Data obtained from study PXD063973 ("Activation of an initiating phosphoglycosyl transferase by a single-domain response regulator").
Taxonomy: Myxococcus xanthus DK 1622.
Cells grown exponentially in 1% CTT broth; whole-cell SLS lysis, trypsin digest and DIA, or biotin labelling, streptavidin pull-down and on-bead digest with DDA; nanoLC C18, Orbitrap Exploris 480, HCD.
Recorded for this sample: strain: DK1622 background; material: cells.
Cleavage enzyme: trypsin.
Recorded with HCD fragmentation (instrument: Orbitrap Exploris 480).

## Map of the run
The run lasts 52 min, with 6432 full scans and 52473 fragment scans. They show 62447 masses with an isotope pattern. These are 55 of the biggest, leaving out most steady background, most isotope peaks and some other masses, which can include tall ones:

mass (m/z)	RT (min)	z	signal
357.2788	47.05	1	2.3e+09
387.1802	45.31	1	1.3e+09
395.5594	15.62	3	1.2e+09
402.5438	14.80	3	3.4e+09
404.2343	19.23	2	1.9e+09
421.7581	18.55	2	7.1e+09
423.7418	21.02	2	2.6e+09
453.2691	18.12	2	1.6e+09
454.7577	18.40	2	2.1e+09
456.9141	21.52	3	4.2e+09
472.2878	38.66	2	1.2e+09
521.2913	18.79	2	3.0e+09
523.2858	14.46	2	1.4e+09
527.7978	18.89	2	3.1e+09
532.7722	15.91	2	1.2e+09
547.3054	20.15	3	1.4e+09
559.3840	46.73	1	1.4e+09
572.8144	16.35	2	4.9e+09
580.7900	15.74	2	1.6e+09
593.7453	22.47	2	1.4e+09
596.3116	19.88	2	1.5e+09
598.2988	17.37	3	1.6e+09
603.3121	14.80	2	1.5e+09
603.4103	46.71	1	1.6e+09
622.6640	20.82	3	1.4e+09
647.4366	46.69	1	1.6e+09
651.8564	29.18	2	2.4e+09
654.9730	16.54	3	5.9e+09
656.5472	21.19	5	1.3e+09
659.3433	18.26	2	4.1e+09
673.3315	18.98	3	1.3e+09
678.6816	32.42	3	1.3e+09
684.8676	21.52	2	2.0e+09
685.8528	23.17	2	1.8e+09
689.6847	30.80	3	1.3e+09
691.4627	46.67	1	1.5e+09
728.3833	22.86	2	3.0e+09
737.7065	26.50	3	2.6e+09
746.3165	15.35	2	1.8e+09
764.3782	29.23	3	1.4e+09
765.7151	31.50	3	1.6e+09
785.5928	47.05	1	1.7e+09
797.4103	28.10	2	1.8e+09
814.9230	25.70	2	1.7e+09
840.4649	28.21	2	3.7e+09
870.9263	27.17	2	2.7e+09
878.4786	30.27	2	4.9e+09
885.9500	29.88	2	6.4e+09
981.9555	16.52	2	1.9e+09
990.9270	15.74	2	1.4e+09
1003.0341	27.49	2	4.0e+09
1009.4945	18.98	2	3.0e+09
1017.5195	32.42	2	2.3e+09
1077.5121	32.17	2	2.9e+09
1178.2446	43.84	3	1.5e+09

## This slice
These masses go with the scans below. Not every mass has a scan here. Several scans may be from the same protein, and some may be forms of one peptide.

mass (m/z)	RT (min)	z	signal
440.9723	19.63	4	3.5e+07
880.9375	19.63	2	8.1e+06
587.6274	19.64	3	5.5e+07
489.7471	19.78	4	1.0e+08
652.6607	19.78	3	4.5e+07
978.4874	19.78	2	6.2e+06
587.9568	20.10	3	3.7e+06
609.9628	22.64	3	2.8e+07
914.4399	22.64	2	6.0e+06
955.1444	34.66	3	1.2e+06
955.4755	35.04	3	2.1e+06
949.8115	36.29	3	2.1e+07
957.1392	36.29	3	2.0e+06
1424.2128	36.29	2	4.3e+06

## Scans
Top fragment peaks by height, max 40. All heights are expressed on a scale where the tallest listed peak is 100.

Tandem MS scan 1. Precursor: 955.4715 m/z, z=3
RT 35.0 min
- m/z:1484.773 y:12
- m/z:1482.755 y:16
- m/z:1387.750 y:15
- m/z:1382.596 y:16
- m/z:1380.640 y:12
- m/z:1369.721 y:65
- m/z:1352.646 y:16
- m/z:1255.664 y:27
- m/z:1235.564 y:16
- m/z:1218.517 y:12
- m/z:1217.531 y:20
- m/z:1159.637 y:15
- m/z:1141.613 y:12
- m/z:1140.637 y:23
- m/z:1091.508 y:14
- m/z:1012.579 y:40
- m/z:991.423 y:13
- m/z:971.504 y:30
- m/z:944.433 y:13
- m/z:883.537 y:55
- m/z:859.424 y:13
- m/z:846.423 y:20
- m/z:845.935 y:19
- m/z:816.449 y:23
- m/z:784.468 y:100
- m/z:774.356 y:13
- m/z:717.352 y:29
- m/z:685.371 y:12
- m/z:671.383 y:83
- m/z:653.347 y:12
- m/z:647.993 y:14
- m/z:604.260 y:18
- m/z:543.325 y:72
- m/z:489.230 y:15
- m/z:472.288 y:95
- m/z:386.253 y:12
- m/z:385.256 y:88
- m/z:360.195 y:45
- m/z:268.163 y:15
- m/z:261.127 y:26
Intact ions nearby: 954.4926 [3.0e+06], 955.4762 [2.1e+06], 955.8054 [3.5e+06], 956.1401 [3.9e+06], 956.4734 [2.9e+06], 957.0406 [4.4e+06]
Assignment: M[Oxidation]LVEDLGSTN[Deamidated]GTFLNDQEVLQASPLR, probability 90%
From: diguanylate cyclase (MXAN_1525, Q1DC46)
Ions assigned: 385.26 (y3 +PLR) | 472.29 (y4 +S) | 543.33 (y5 +A) | 671.38 (y6 +Q) | 784.47 (y7 +L) | 883.54 (y8 +V) | 1012.58 (y9 +E) | 1140.64 (y10 +Q) | 1255.66 (y11 +D) | 261.13 (b2 +M[Oxidation]L) | 360.20 (b3 +V) | 604.26 (b5 +ED) | 717.35 (b6 +L) | 653.35 (b6-CH4SO) | 944.43 (b9-H2O) | 1217.53 (b12-H2O) | 1218.52 (b12-NH3)

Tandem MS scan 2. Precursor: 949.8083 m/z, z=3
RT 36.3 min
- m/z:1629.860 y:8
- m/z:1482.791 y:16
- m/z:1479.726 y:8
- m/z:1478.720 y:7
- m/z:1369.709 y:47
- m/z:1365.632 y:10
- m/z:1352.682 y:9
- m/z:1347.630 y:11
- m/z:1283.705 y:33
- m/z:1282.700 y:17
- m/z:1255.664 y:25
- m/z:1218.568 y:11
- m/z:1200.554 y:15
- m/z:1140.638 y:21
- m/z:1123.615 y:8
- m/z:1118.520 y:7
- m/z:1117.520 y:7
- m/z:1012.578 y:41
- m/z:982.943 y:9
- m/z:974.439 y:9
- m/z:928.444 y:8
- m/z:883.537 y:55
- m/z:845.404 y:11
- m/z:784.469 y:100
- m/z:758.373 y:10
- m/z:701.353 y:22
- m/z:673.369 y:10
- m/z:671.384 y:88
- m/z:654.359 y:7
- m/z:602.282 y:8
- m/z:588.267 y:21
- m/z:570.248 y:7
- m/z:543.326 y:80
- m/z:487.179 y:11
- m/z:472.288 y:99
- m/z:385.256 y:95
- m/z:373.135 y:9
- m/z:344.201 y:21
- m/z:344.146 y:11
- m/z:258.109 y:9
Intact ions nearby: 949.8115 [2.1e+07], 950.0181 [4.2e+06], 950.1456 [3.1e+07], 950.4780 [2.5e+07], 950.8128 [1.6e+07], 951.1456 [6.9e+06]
Compared with scan 1, the neutral mass is about 16.99 Da lighter. Recurring here: that scan's y4, y5, y6, y7, y8, y9, y10 and y11.
Assignment: MLVEDLGSTNGTFLNDQEVLQASPLR, probability 99%
From: diguanylate cyclase (MXAN_1525, Q1DC46)
Ions assigned: 385.26 (y3 +PLR) | 472.29 (y4 +S) | 543.33 (y5 +A) | 671.38 (y6 +Q) | 784.47 (y7 +L) | 883.54 (y8 +V) | 1012.58 (y9 +E) | 1140.64 (y10 +Q) | 1255.66 (y11 +D) | 1369.71 (y12 +N) | 1482.79 (y13 +L) | 1629.86 (y14 +F) | 344.20 (b3 +MLV) | 588.27 (b5 +ED) | 701.35 (b6 +L) | 758.37 (b7 +G) | 845.40 (b8 +S) | 1117.52 (b11 +TNG) | 1218.57 (b12 +T) | 1365.63 (b13 +F) | 1478.72 (b14 +L) | 654.36 (y6-NH3) | 1123.62 (y10-NH3) | 1352.68 (y12-NH3) | 928.44 (b9-H2O) | 1200.55 (b12-H2O) | 1347.63 (b13-H2O) | 258.11 (internal QE) | 344.15 (internal VED) | 373.14 (internal DQE) | 487.18 (internal NDQE) | 1118.52 (b11 13C) | 1479.73 (b14 13C)

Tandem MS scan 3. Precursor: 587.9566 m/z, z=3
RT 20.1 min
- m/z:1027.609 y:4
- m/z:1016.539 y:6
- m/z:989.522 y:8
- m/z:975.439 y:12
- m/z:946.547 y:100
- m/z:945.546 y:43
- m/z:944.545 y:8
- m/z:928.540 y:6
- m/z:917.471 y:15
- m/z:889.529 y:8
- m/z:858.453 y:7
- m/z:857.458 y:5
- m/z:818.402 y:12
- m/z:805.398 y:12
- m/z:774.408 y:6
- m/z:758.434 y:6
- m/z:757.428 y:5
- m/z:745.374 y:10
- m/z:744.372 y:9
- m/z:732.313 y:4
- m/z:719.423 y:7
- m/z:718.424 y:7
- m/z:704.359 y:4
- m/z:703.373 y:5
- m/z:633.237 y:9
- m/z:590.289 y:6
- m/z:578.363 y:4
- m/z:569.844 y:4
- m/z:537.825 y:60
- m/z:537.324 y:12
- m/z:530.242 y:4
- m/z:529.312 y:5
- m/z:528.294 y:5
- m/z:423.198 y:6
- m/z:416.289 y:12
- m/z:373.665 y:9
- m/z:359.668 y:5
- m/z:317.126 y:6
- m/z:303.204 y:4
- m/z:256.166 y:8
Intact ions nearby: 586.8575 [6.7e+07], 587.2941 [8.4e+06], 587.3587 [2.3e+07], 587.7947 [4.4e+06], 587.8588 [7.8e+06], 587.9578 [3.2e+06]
Assignment: DQHN[Deamidated]HIVVDLDNVSR, probability 75%; else DQ[Deamidated]HNHIVVDLDNVSR, probability 10%; else anything else, probability 15%
Localization is not certain.
From: diguanylate cyclase (MXAN_1525, Q1DC46)
Ions assigned, assuming the first: 590.29 (y5) | 703.37 (y6 +L) | 818.40 (y7 +D) | 917.47 (y8 +V) | 1016.54 (y9 +V) | 633.24 (b5) | 317.13 (b5^2) | 373.67 (b6^2 +I) | 423.20 (b7^2 +V) | 530.24 (b9^2 +VD)

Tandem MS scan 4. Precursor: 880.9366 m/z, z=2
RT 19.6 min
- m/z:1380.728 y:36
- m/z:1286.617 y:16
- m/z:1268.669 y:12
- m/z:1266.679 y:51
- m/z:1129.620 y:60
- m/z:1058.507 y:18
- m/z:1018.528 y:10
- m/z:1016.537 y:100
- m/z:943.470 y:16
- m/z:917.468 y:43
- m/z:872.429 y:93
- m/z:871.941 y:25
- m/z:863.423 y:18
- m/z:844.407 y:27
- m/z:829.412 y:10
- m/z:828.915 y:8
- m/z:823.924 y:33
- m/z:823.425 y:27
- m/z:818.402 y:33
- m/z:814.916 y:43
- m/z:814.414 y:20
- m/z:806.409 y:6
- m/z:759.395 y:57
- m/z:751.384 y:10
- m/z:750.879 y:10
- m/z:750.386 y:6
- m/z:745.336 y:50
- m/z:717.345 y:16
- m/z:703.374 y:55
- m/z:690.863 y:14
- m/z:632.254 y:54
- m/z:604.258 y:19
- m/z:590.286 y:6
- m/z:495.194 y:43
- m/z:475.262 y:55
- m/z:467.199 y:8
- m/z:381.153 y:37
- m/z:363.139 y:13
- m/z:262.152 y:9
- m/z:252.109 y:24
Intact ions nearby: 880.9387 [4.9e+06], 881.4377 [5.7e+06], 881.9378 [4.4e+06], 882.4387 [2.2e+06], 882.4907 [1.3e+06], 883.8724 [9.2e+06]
Assignment: DQHNHIVVDLDNVSR, probability 99%
From: diguanylate cyclase (MXAN_1525, Q1DC46)
Ions assigned: 262.15 (y2 +SR) | 475.26 (y4 +NV) | 590.29 (y5 +D) | 703.37 (y6 +L) | 818.40 (y7 +D) | 917.47 (y8 +V) | 1016.54 (y9 +V) | 1129.62 (y10 +I) | 1266.68 (y11 +H) | 1380.73 (y12 +N) | 690.86 (y12^2) | 759.40 (y13^2 +H) | 823.43 (y14^2 +Q) | 381.15 (b3 +DQH) | 495.19 (b4 +N) | 632.25 (b5 +H) | 745.34 (b6 +I) | 844.41 (b7 +V) | 943.47 (b8 +V) | 1058.51 (b9 +D) | 1286.62 (b11 +LD) | 750.39 (y13-H2O^2) | 750.88 (y13-NH3^2) | 814.41 (y14-H2O^2) | 814.92 (y14-NH3^2) | 363.14 (b3-H2O) | 467.20 (a4) | 604.26 (a5) | 717.35 (a6) | 871.94 (precursor-H2O^2) | 872.43 (precursor-NH3^2) | 252.11 (internal HN) | 751.38 (y13-NH3^2 13C) | 823.92 (y14^2 13C)

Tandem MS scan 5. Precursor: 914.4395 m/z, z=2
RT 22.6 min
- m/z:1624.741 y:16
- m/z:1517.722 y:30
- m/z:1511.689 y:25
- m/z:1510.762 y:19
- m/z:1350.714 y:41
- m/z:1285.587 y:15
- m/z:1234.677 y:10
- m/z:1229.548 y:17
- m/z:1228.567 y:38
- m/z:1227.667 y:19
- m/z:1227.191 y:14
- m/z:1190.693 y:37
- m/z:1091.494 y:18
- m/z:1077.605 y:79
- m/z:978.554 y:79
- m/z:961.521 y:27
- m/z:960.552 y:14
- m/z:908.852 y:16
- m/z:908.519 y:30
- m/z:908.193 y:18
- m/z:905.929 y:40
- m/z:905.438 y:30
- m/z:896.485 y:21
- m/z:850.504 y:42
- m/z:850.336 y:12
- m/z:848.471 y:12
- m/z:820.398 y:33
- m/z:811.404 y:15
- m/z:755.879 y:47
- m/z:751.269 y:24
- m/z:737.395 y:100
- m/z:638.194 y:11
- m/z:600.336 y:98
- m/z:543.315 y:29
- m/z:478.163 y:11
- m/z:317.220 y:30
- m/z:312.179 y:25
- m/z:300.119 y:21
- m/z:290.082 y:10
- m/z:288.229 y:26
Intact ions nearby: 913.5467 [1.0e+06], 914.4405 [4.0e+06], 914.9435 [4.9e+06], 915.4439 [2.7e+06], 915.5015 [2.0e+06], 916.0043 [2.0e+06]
Assignment: STEC[Carbamidomethyl]C[Carbamidomethyl]LVQIHGPELGK, probability 99%
From: diguanylate cyclase (MXAN_1525, Q1DC46)
Ions assigned: 317.22 (y3 +LGK) | 543.32 (y5 +PE) | 600.34 (y6 +G) | 737.40 (y7 +H) | 978.55 (y9 +QI) | 1077.61 (y10 +V) | 1190.69 (y11 +L) | 1350.71 (y12 +C[Carbamidomethyl]) | 1510.76 (y13 +C[Carbamidomethyl]) | 755.88 (y13^2) | 820.40 (y14^2 +E) | 478.16 (b4) | 638.19 (b5 +C[Carbamidomethyl]) | 751.27 (b6 +L) | 850.34 (b7 +V) | 1091.49 (b9 +QI) | 1228.57 (b10 +H) | 1285.59 (b11 +G) | 1511.69 (b13 +PE) | 1624.74 (b14 +L) | 961.52 (y9-NH3) | 811.40 (y14-H2O^2) | 300.12 (b3-H2O) | 905.44 (precursor-H2O^2) | 905.93 (precursor-NH3^2) | 290.08 (internal EC[Carbamidomethyl])

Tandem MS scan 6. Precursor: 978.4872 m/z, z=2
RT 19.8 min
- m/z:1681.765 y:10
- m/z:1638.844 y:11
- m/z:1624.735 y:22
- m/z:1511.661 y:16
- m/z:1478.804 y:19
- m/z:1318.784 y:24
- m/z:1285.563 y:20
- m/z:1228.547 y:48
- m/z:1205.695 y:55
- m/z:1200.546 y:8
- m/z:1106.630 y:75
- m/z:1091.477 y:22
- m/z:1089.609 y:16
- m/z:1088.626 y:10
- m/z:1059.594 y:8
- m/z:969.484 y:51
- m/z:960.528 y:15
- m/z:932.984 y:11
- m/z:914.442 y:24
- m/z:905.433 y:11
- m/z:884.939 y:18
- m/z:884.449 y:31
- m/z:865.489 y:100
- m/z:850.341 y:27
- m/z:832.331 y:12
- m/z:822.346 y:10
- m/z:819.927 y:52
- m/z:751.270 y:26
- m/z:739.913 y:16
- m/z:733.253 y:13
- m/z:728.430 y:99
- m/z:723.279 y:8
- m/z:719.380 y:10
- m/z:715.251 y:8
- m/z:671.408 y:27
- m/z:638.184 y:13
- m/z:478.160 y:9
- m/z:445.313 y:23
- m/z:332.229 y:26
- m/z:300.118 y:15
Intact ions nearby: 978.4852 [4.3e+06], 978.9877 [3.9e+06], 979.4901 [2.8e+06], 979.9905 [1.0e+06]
Compared with scan 5, the neutral mass is about 128.10 Da heavier. The peaks in common include that scan's b5, b6, b7, b9, b10, b11, b13 and b14. Shifted by that mass: that scan's y3 to 445.31 (y4 here), y5 to 671.41 (y6 here), y6 to 728.43 (y7 here), y7 to 865.49 (y8 here), y9 to 1106.63 (y10 here).
Assignment: STEC[Carbamidomethyl]C[Carbamidomethyl]LVQIHGPELGKK, probability 99%
From: diguanylate cyclase (MXAN_1525, Q1DC46)
Ions assigned: 332.23 (y3 +GKK) | 445.31 (y4 +L) | 671.41 (y6 +PE) | 728.43 (y7 +G) | 865.49 (y8 +H) | 1106.63 (y10 +QI) | 1205.70 (y11 +V) | 1318.78 (y12 +L) | 1478.80 (y13 +C[Carbamidomethyl]) | 739.91 (y13^2) | 1638.84 (y14 +C[Carbamidomethyl]) | 819.93 (y14^2) | 884.45 (y15^2 +E) | 478.16 (b4) | 638.18 (b5 +C[Carbamidomethyl]) | 751.27 (b6 +L) | 850.34 (b7 +V) | 1091.48 (b9 +QI) | 1228.55 (b10 +H) | 1285.56 (b11 +G) | 1511.66 (b13 +PE) | 1624.74 (b14 +L) | 1681.77 (b15 +G) | 905.43 (b16^2 +K) | 1088.63 (y10-H2O) | 1089.61 (y10-NH3) | 300.12 (b3-H2O) | 832.33 (b7-H2O) | 723.28 (a6) | 822.35 (a7) | 1200.55 (a10) | 969.48 (precursor-H2O^2)

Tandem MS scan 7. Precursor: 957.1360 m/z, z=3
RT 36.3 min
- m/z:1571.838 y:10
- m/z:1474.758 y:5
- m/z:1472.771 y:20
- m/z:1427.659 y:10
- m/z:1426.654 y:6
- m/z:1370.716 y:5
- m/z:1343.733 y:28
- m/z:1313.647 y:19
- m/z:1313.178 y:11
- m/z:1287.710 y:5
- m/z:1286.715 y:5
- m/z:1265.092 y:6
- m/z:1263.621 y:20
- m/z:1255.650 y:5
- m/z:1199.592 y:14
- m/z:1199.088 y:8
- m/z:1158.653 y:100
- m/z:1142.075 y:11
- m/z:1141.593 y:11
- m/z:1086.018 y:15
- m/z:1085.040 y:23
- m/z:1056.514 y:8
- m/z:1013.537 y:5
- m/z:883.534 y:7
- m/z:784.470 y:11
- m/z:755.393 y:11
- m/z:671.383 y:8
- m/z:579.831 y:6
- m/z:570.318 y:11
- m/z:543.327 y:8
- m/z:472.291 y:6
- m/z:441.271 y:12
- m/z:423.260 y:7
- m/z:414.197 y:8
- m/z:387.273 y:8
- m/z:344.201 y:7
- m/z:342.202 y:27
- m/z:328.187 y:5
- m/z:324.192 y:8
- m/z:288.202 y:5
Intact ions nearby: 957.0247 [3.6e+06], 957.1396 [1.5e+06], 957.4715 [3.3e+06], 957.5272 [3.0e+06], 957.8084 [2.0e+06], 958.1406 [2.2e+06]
Assignment: MLVEDLGSTNGTFLNDQEVLQASPLR with a sodium ion in place of a proton (+21.982 Da); the site is not settled, probability 40%; else anything else, probability 60%
From: diguanylate cyclase (MXAN_1525, Q1DC46), if the peptide is right
Ions assigned: 288.20 (y2 +LR) | 472.29 (y4 +SP) | 543.33 (y5 +A) | 671.38 (y6 +Q) | 784.47 (y7 +L) | 883.53 (y8 +V) | 1056.51 (y19^2) | 1085.04 (y20^2 +G) | 1141.59 (y21^2 +L) | 1199.09 (y22^2 +D) | 1263.62 (y23^2 +E) | 344.20 (b3 +MLV) | 324.19 (internal LVE-H2O) | 342.20 (internal LVE) | 1199.59 (y22^2 13C)

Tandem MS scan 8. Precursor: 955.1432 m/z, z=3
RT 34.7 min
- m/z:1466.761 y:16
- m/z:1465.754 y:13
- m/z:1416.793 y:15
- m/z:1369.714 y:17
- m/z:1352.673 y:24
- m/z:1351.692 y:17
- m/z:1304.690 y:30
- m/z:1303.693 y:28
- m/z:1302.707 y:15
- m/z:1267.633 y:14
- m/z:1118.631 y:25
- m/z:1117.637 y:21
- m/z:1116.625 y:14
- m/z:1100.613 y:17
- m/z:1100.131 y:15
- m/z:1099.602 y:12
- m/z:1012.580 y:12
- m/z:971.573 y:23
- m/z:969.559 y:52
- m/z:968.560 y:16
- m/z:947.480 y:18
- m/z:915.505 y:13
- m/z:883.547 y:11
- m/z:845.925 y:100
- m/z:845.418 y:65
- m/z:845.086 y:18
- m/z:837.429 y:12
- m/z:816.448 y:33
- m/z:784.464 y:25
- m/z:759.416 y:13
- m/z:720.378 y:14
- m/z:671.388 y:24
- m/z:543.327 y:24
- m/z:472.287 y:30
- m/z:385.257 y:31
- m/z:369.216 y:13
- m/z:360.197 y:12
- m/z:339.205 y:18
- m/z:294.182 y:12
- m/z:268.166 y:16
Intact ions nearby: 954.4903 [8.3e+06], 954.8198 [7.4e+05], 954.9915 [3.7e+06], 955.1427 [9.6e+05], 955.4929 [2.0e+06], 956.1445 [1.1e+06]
Compared with scan 1, this peptide measures about 0.98 Da lighter. The peaks in common include that scan's b3, y3, y4, y5, y6, y7, y8 and y9.
Assignment: M[Oxidation]LVEDLGSTNGTFLNDQEVLQASPLR, probability 90%
From: diguanylate cyclase (MXAN_1525, Q1DC46)
Ions assigned: 385.26 (y3 +PLR) | 472.29 (y4 +S) | 543.33 (y5 +A) | 671.39 (y6 +Q) | 784.46 (y7 +L) | 883.55 (y8 +V) | 1012.58 (y9 +E) | 1369.71 (y12 +NDQ) | 360.20 (b3 +M[Oxidation]LV) | 1351.69 (y12-H2O) | 1352.67 (y12-NH3) | 1465.75 (y13-NH3) | 369.22 (internal ASPL) | 1466.76 (y13-NH3 13C)

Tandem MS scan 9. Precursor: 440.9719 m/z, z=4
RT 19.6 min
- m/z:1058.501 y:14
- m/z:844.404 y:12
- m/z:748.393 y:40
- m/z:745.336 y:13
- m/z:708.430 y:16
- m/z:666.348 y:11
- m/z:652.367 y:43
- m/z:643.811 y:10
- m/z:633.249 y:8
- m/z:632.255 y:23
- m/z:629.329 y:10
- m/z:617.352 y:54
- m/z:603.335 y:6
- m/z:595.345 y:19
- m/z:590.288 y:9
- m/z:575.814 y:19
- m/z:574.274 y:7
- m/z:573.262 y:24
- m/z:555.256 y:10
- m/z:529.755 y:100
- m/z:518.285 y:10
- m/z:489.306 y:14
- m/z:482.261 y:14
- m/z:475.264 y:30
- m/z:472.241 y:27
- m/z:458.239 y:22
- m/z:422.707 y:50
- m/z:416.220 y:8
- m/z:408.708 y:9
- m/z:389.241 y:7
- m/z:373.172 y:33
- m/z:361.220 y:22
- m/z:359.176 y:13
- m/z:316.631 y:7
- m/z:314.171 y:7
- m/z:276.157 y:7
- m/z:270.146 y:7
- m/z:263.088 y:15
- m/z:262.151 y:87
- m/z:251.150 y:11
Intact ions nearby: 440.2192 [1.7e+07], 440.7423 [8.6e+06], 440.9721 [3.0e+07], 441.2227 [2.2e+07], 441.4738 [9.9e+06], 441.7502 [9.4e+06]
Same neutral mass as scan 4, in a different charge state and at about the same time. Recurring here: that scan's b5, b6, b7, b9, y2, y4 and y5.
Assignment: DQHNHIVVDLDNVSR, probability 99%
From: diguanylate cyclase (MXAN_1525, Q1DC46)
Ions assigned: 262.15 (y2 +SR) | 361.22 (y3 +V) | 475.26 (y4 +N) | 590.29 (y5 +D) | 632.26 (b5) | 316.63 (b5^2) | 745.34 (b6 +I) | 373.17 (b6^2) | 844.40 (b7 +V) | 422.71 (b7^2) | 472.24 (b8^2 +V) | 1058.50 (b9 +D) | 529.76 (b9^2) | 643.81 (b11^2 +LD) | 458.24 (y4-NH3) | 573.26 (y5-NH3) | 251.15 (internal HI) | 314.17 (internal VVD)
Another precursor seems to contribute: MMVELEK [z=2] - 263.09 (b2) | 276.16 (y2) | 389.24 (y3) | 518.29 (y4) | 617.35 (y5) | 748.39 (y6)

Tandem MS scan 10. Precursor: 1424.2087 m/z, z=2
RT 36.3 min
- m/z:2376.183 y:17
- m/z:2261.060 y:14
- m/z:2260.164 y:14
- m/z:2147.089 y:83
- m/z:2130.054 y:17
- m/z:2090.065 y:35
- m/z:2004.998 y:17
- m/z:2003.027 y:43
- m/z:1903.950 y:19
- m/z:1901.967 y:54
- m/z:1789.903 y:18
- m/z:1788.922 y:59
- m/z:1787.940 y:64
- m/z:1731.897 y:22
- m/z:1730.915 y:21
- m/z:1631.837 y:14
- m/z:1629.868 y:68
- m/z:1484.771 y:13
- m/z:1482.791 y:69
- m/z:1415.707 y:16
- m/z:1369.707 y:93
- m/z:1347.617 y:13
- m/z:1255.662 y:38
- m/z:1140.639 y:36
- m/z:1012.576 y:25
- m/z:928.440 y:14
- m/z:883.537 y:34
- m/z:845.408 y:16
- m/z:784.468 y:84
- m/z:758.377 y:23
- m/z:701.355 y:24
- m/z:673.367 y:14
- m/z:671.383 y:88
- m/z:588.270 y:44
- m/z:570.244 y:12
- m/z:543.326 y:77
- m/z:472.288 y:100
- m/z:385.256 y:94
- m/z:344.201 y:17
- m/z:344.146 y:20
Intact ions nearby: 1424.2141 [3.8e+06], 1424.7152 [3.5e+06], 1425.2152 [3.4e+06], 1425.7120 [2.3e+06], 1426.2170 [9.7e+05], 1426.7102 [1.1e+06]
Same neutral mass as scan 2, in a different charge state and at about the same time. Shared peaks include that scan's y7, y8, y9, y10, y11, y12, y13 and y14.
Assignment: MLVEDLGSTNGTFLNDQEVLQASPLR, probability 99%
From: diguanylate cyclase (MXAN_1525, Q1DC46)
Ions assigned: 385.26 (y3 +PLR) | 472.29 (y4 +S) | 543.33 (y5 +A) | 671.38 (y6 +Q) | 784.47 (y7 +L) | 883.54 (y8 +V) | 1012.58 (y9 +E) | 1140.64 (y10 +Q) | 1255.66 (y11 +D) | 1369.71 (y12 +N) | 1482.79 (y13 +L) | 1629.87 (y14 +F) | 1730.92 (y15 +T) | 1787.94 (y16 +G) | 1901.97 (y17 +N) | 2003.03 (y18 +T) | 2090.07 (y19 +S) | 2147.09 (y20 +G) | 2260.16 (y21 +L) | 344.20 (b3 +MLV) | 588.27 (b5 +ED) | 701.36 (b6 +L) | 758.38 (b7 +G) | 845.41 (b8 +S) | 2130.05 (y20-NH3) | 928.44 (b9-H2O) | 1347.62 (b13-H2O) | 1415.71 (precursor-NH3^2) | 344.15 (internal VED)

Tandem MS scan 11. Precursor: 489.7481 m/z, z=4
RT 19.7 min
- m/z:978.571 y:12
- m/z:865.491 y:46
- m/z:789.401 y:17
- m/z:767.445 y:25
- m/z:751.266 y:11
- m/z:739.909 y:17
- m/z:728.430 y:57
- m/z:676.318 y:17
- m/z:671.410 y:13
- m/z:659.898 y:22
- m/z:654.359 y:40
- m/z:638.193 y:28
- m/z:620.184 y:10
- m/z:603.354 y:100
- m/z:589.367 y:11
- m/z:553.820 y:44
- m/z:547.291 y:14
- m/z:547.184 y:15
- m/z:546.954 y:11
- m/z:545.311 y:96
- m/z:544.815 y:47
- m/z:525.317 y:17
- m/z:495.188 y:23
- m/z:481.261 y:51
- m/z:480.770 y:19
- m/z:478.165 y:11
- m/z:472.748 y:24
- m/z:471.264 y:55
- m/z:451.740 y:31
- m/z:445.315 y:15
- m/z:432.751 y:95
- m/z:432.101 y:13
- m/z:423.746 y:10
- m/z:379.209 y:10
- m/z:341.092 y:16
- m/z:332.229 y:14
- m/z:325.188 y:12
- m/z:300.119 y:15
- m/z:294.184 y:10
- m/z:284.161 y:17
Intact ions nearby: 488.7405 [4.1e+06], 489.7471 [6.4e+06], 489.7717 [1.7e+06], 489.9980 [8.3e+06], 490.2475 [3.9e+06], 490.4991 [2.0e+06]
Same neutral mass as scan 6, in a different charge state and at about the same time. The peaks in common include scan 6's b4, b5, y3, y4, y6, y7, y8 and y13^2.
Assignment: STEC[Carbamidomethyl]C[Carbamidomethyl]LVQIHGPELGKK, probability 99%
From: diguanylate cyclase (MXAN_1525, Q1DC46)
Ions assigned: 332.23 (y3 +GKK) | 445.32 (y4 +L) | 671.41 (y6 +PE) | 728.43 (y7 +G) | 865.49 (y8 +H) | 978.57 (y9 +I) | 553.82 (y10^2 +Q) | 603.35 (y11^2 +V) | 659.90 (y12^2 +L) | 739.91 (y13^2 +C[Carbamidomethyl]) | 546.95 (y14^3 +C[Carbamidomethyl]) | 478.17 (b4) | 638.19 (b5 +C[Carbamidomethyl]) | 544.82 (y10-H2O^2) | 545.31 (y10-NH3^2) | 300.12 (b3-H2O) | 620.18 (b5-H2O) | 379.21 (internal QIH) | 547.29 (y14^3 13C)

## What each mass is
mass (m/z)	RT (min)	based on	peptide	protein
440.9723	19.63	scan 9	DQHNHIVVDLDNVSR	diguanylate cyclase (Q1DC46)
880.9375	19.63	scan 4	DQHNHIVVDLDNVSR	diguanylate cyclase (Q1DC46)
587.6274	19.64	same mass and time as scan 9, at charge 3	DQHNHIVVDLDNVSR	diguanylate cyclase (Q1DC46)
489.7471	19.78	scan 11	STEC[Carbamidomethyl]C[Carbamidomethyl]LVQIHGPELGKK	diguanylate cyclase (Q1DC46)
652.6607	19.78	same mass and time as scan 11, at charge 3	STEC[Carbamidomethyl]C[Carbamidomethyl]LVQIHGPELGKK	diguanylate cyclase (Q1DC46)
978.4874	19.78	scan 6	STEC[Carbamidomethyl]C[Carbamidomethyl]LVQIHGPELGKK	diguanylate cyclase (Q1DC46)
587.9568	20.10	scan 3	DQHN[Deamidated]HIVVDLDNVSR (site uncertain)	diguanylate cyclase (Q1DC46)
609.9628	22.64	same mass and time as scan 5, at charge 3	STEC[Carbamidomethyl]C[Carbamidomethyl]LVQIHGPELGK	diguanylate cyclase (Q1DC46)
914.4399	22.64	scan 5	STEC[Carbamidomethyl]C[Carbamidomethyl]LVQIHGPELGK	diguanylate cyclase (Q1DC46)
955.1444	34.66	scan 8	M[Oxidation]LVEDLGSTNGTFLNDQEVLQASPLR	diguanylate cyclase (Q1DC46)
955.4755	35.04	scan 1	M[Oxidation]LVEDLGSTN[Deamidated]GTFLNDQEVLQASPLR	diguanylate cyclase (Q1DC46)
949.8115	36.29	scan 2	MLVEDLGSTNGTFLNDQEVLQASPLR	diguanylate cyclase (Q1DC46)
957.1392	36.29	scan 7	MLVEDLGSTNGTFLNDQEVLQASPLR and a sodium ion in place of a proton (+21.982 Da), position not fixed by the fragments (only a guess)	diguanylate cyclase (Q1DC46), if the peptide is right
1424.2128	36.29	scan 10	MLVEDLGSTNGTFLNDQEVLQASPLR	diguanylate cyclase (Q1DC46)

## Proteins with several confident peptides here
- Scans 1, 2, 3, 4, 5, 6, 8, 9, 10 and 11: 4 peptides of diguanylate cyclase (MXAN_1525, Q1DC46). These scans cover residues 82-98, 111-125 and 137-162 of its 354 residues. Scan 7 may belong here too.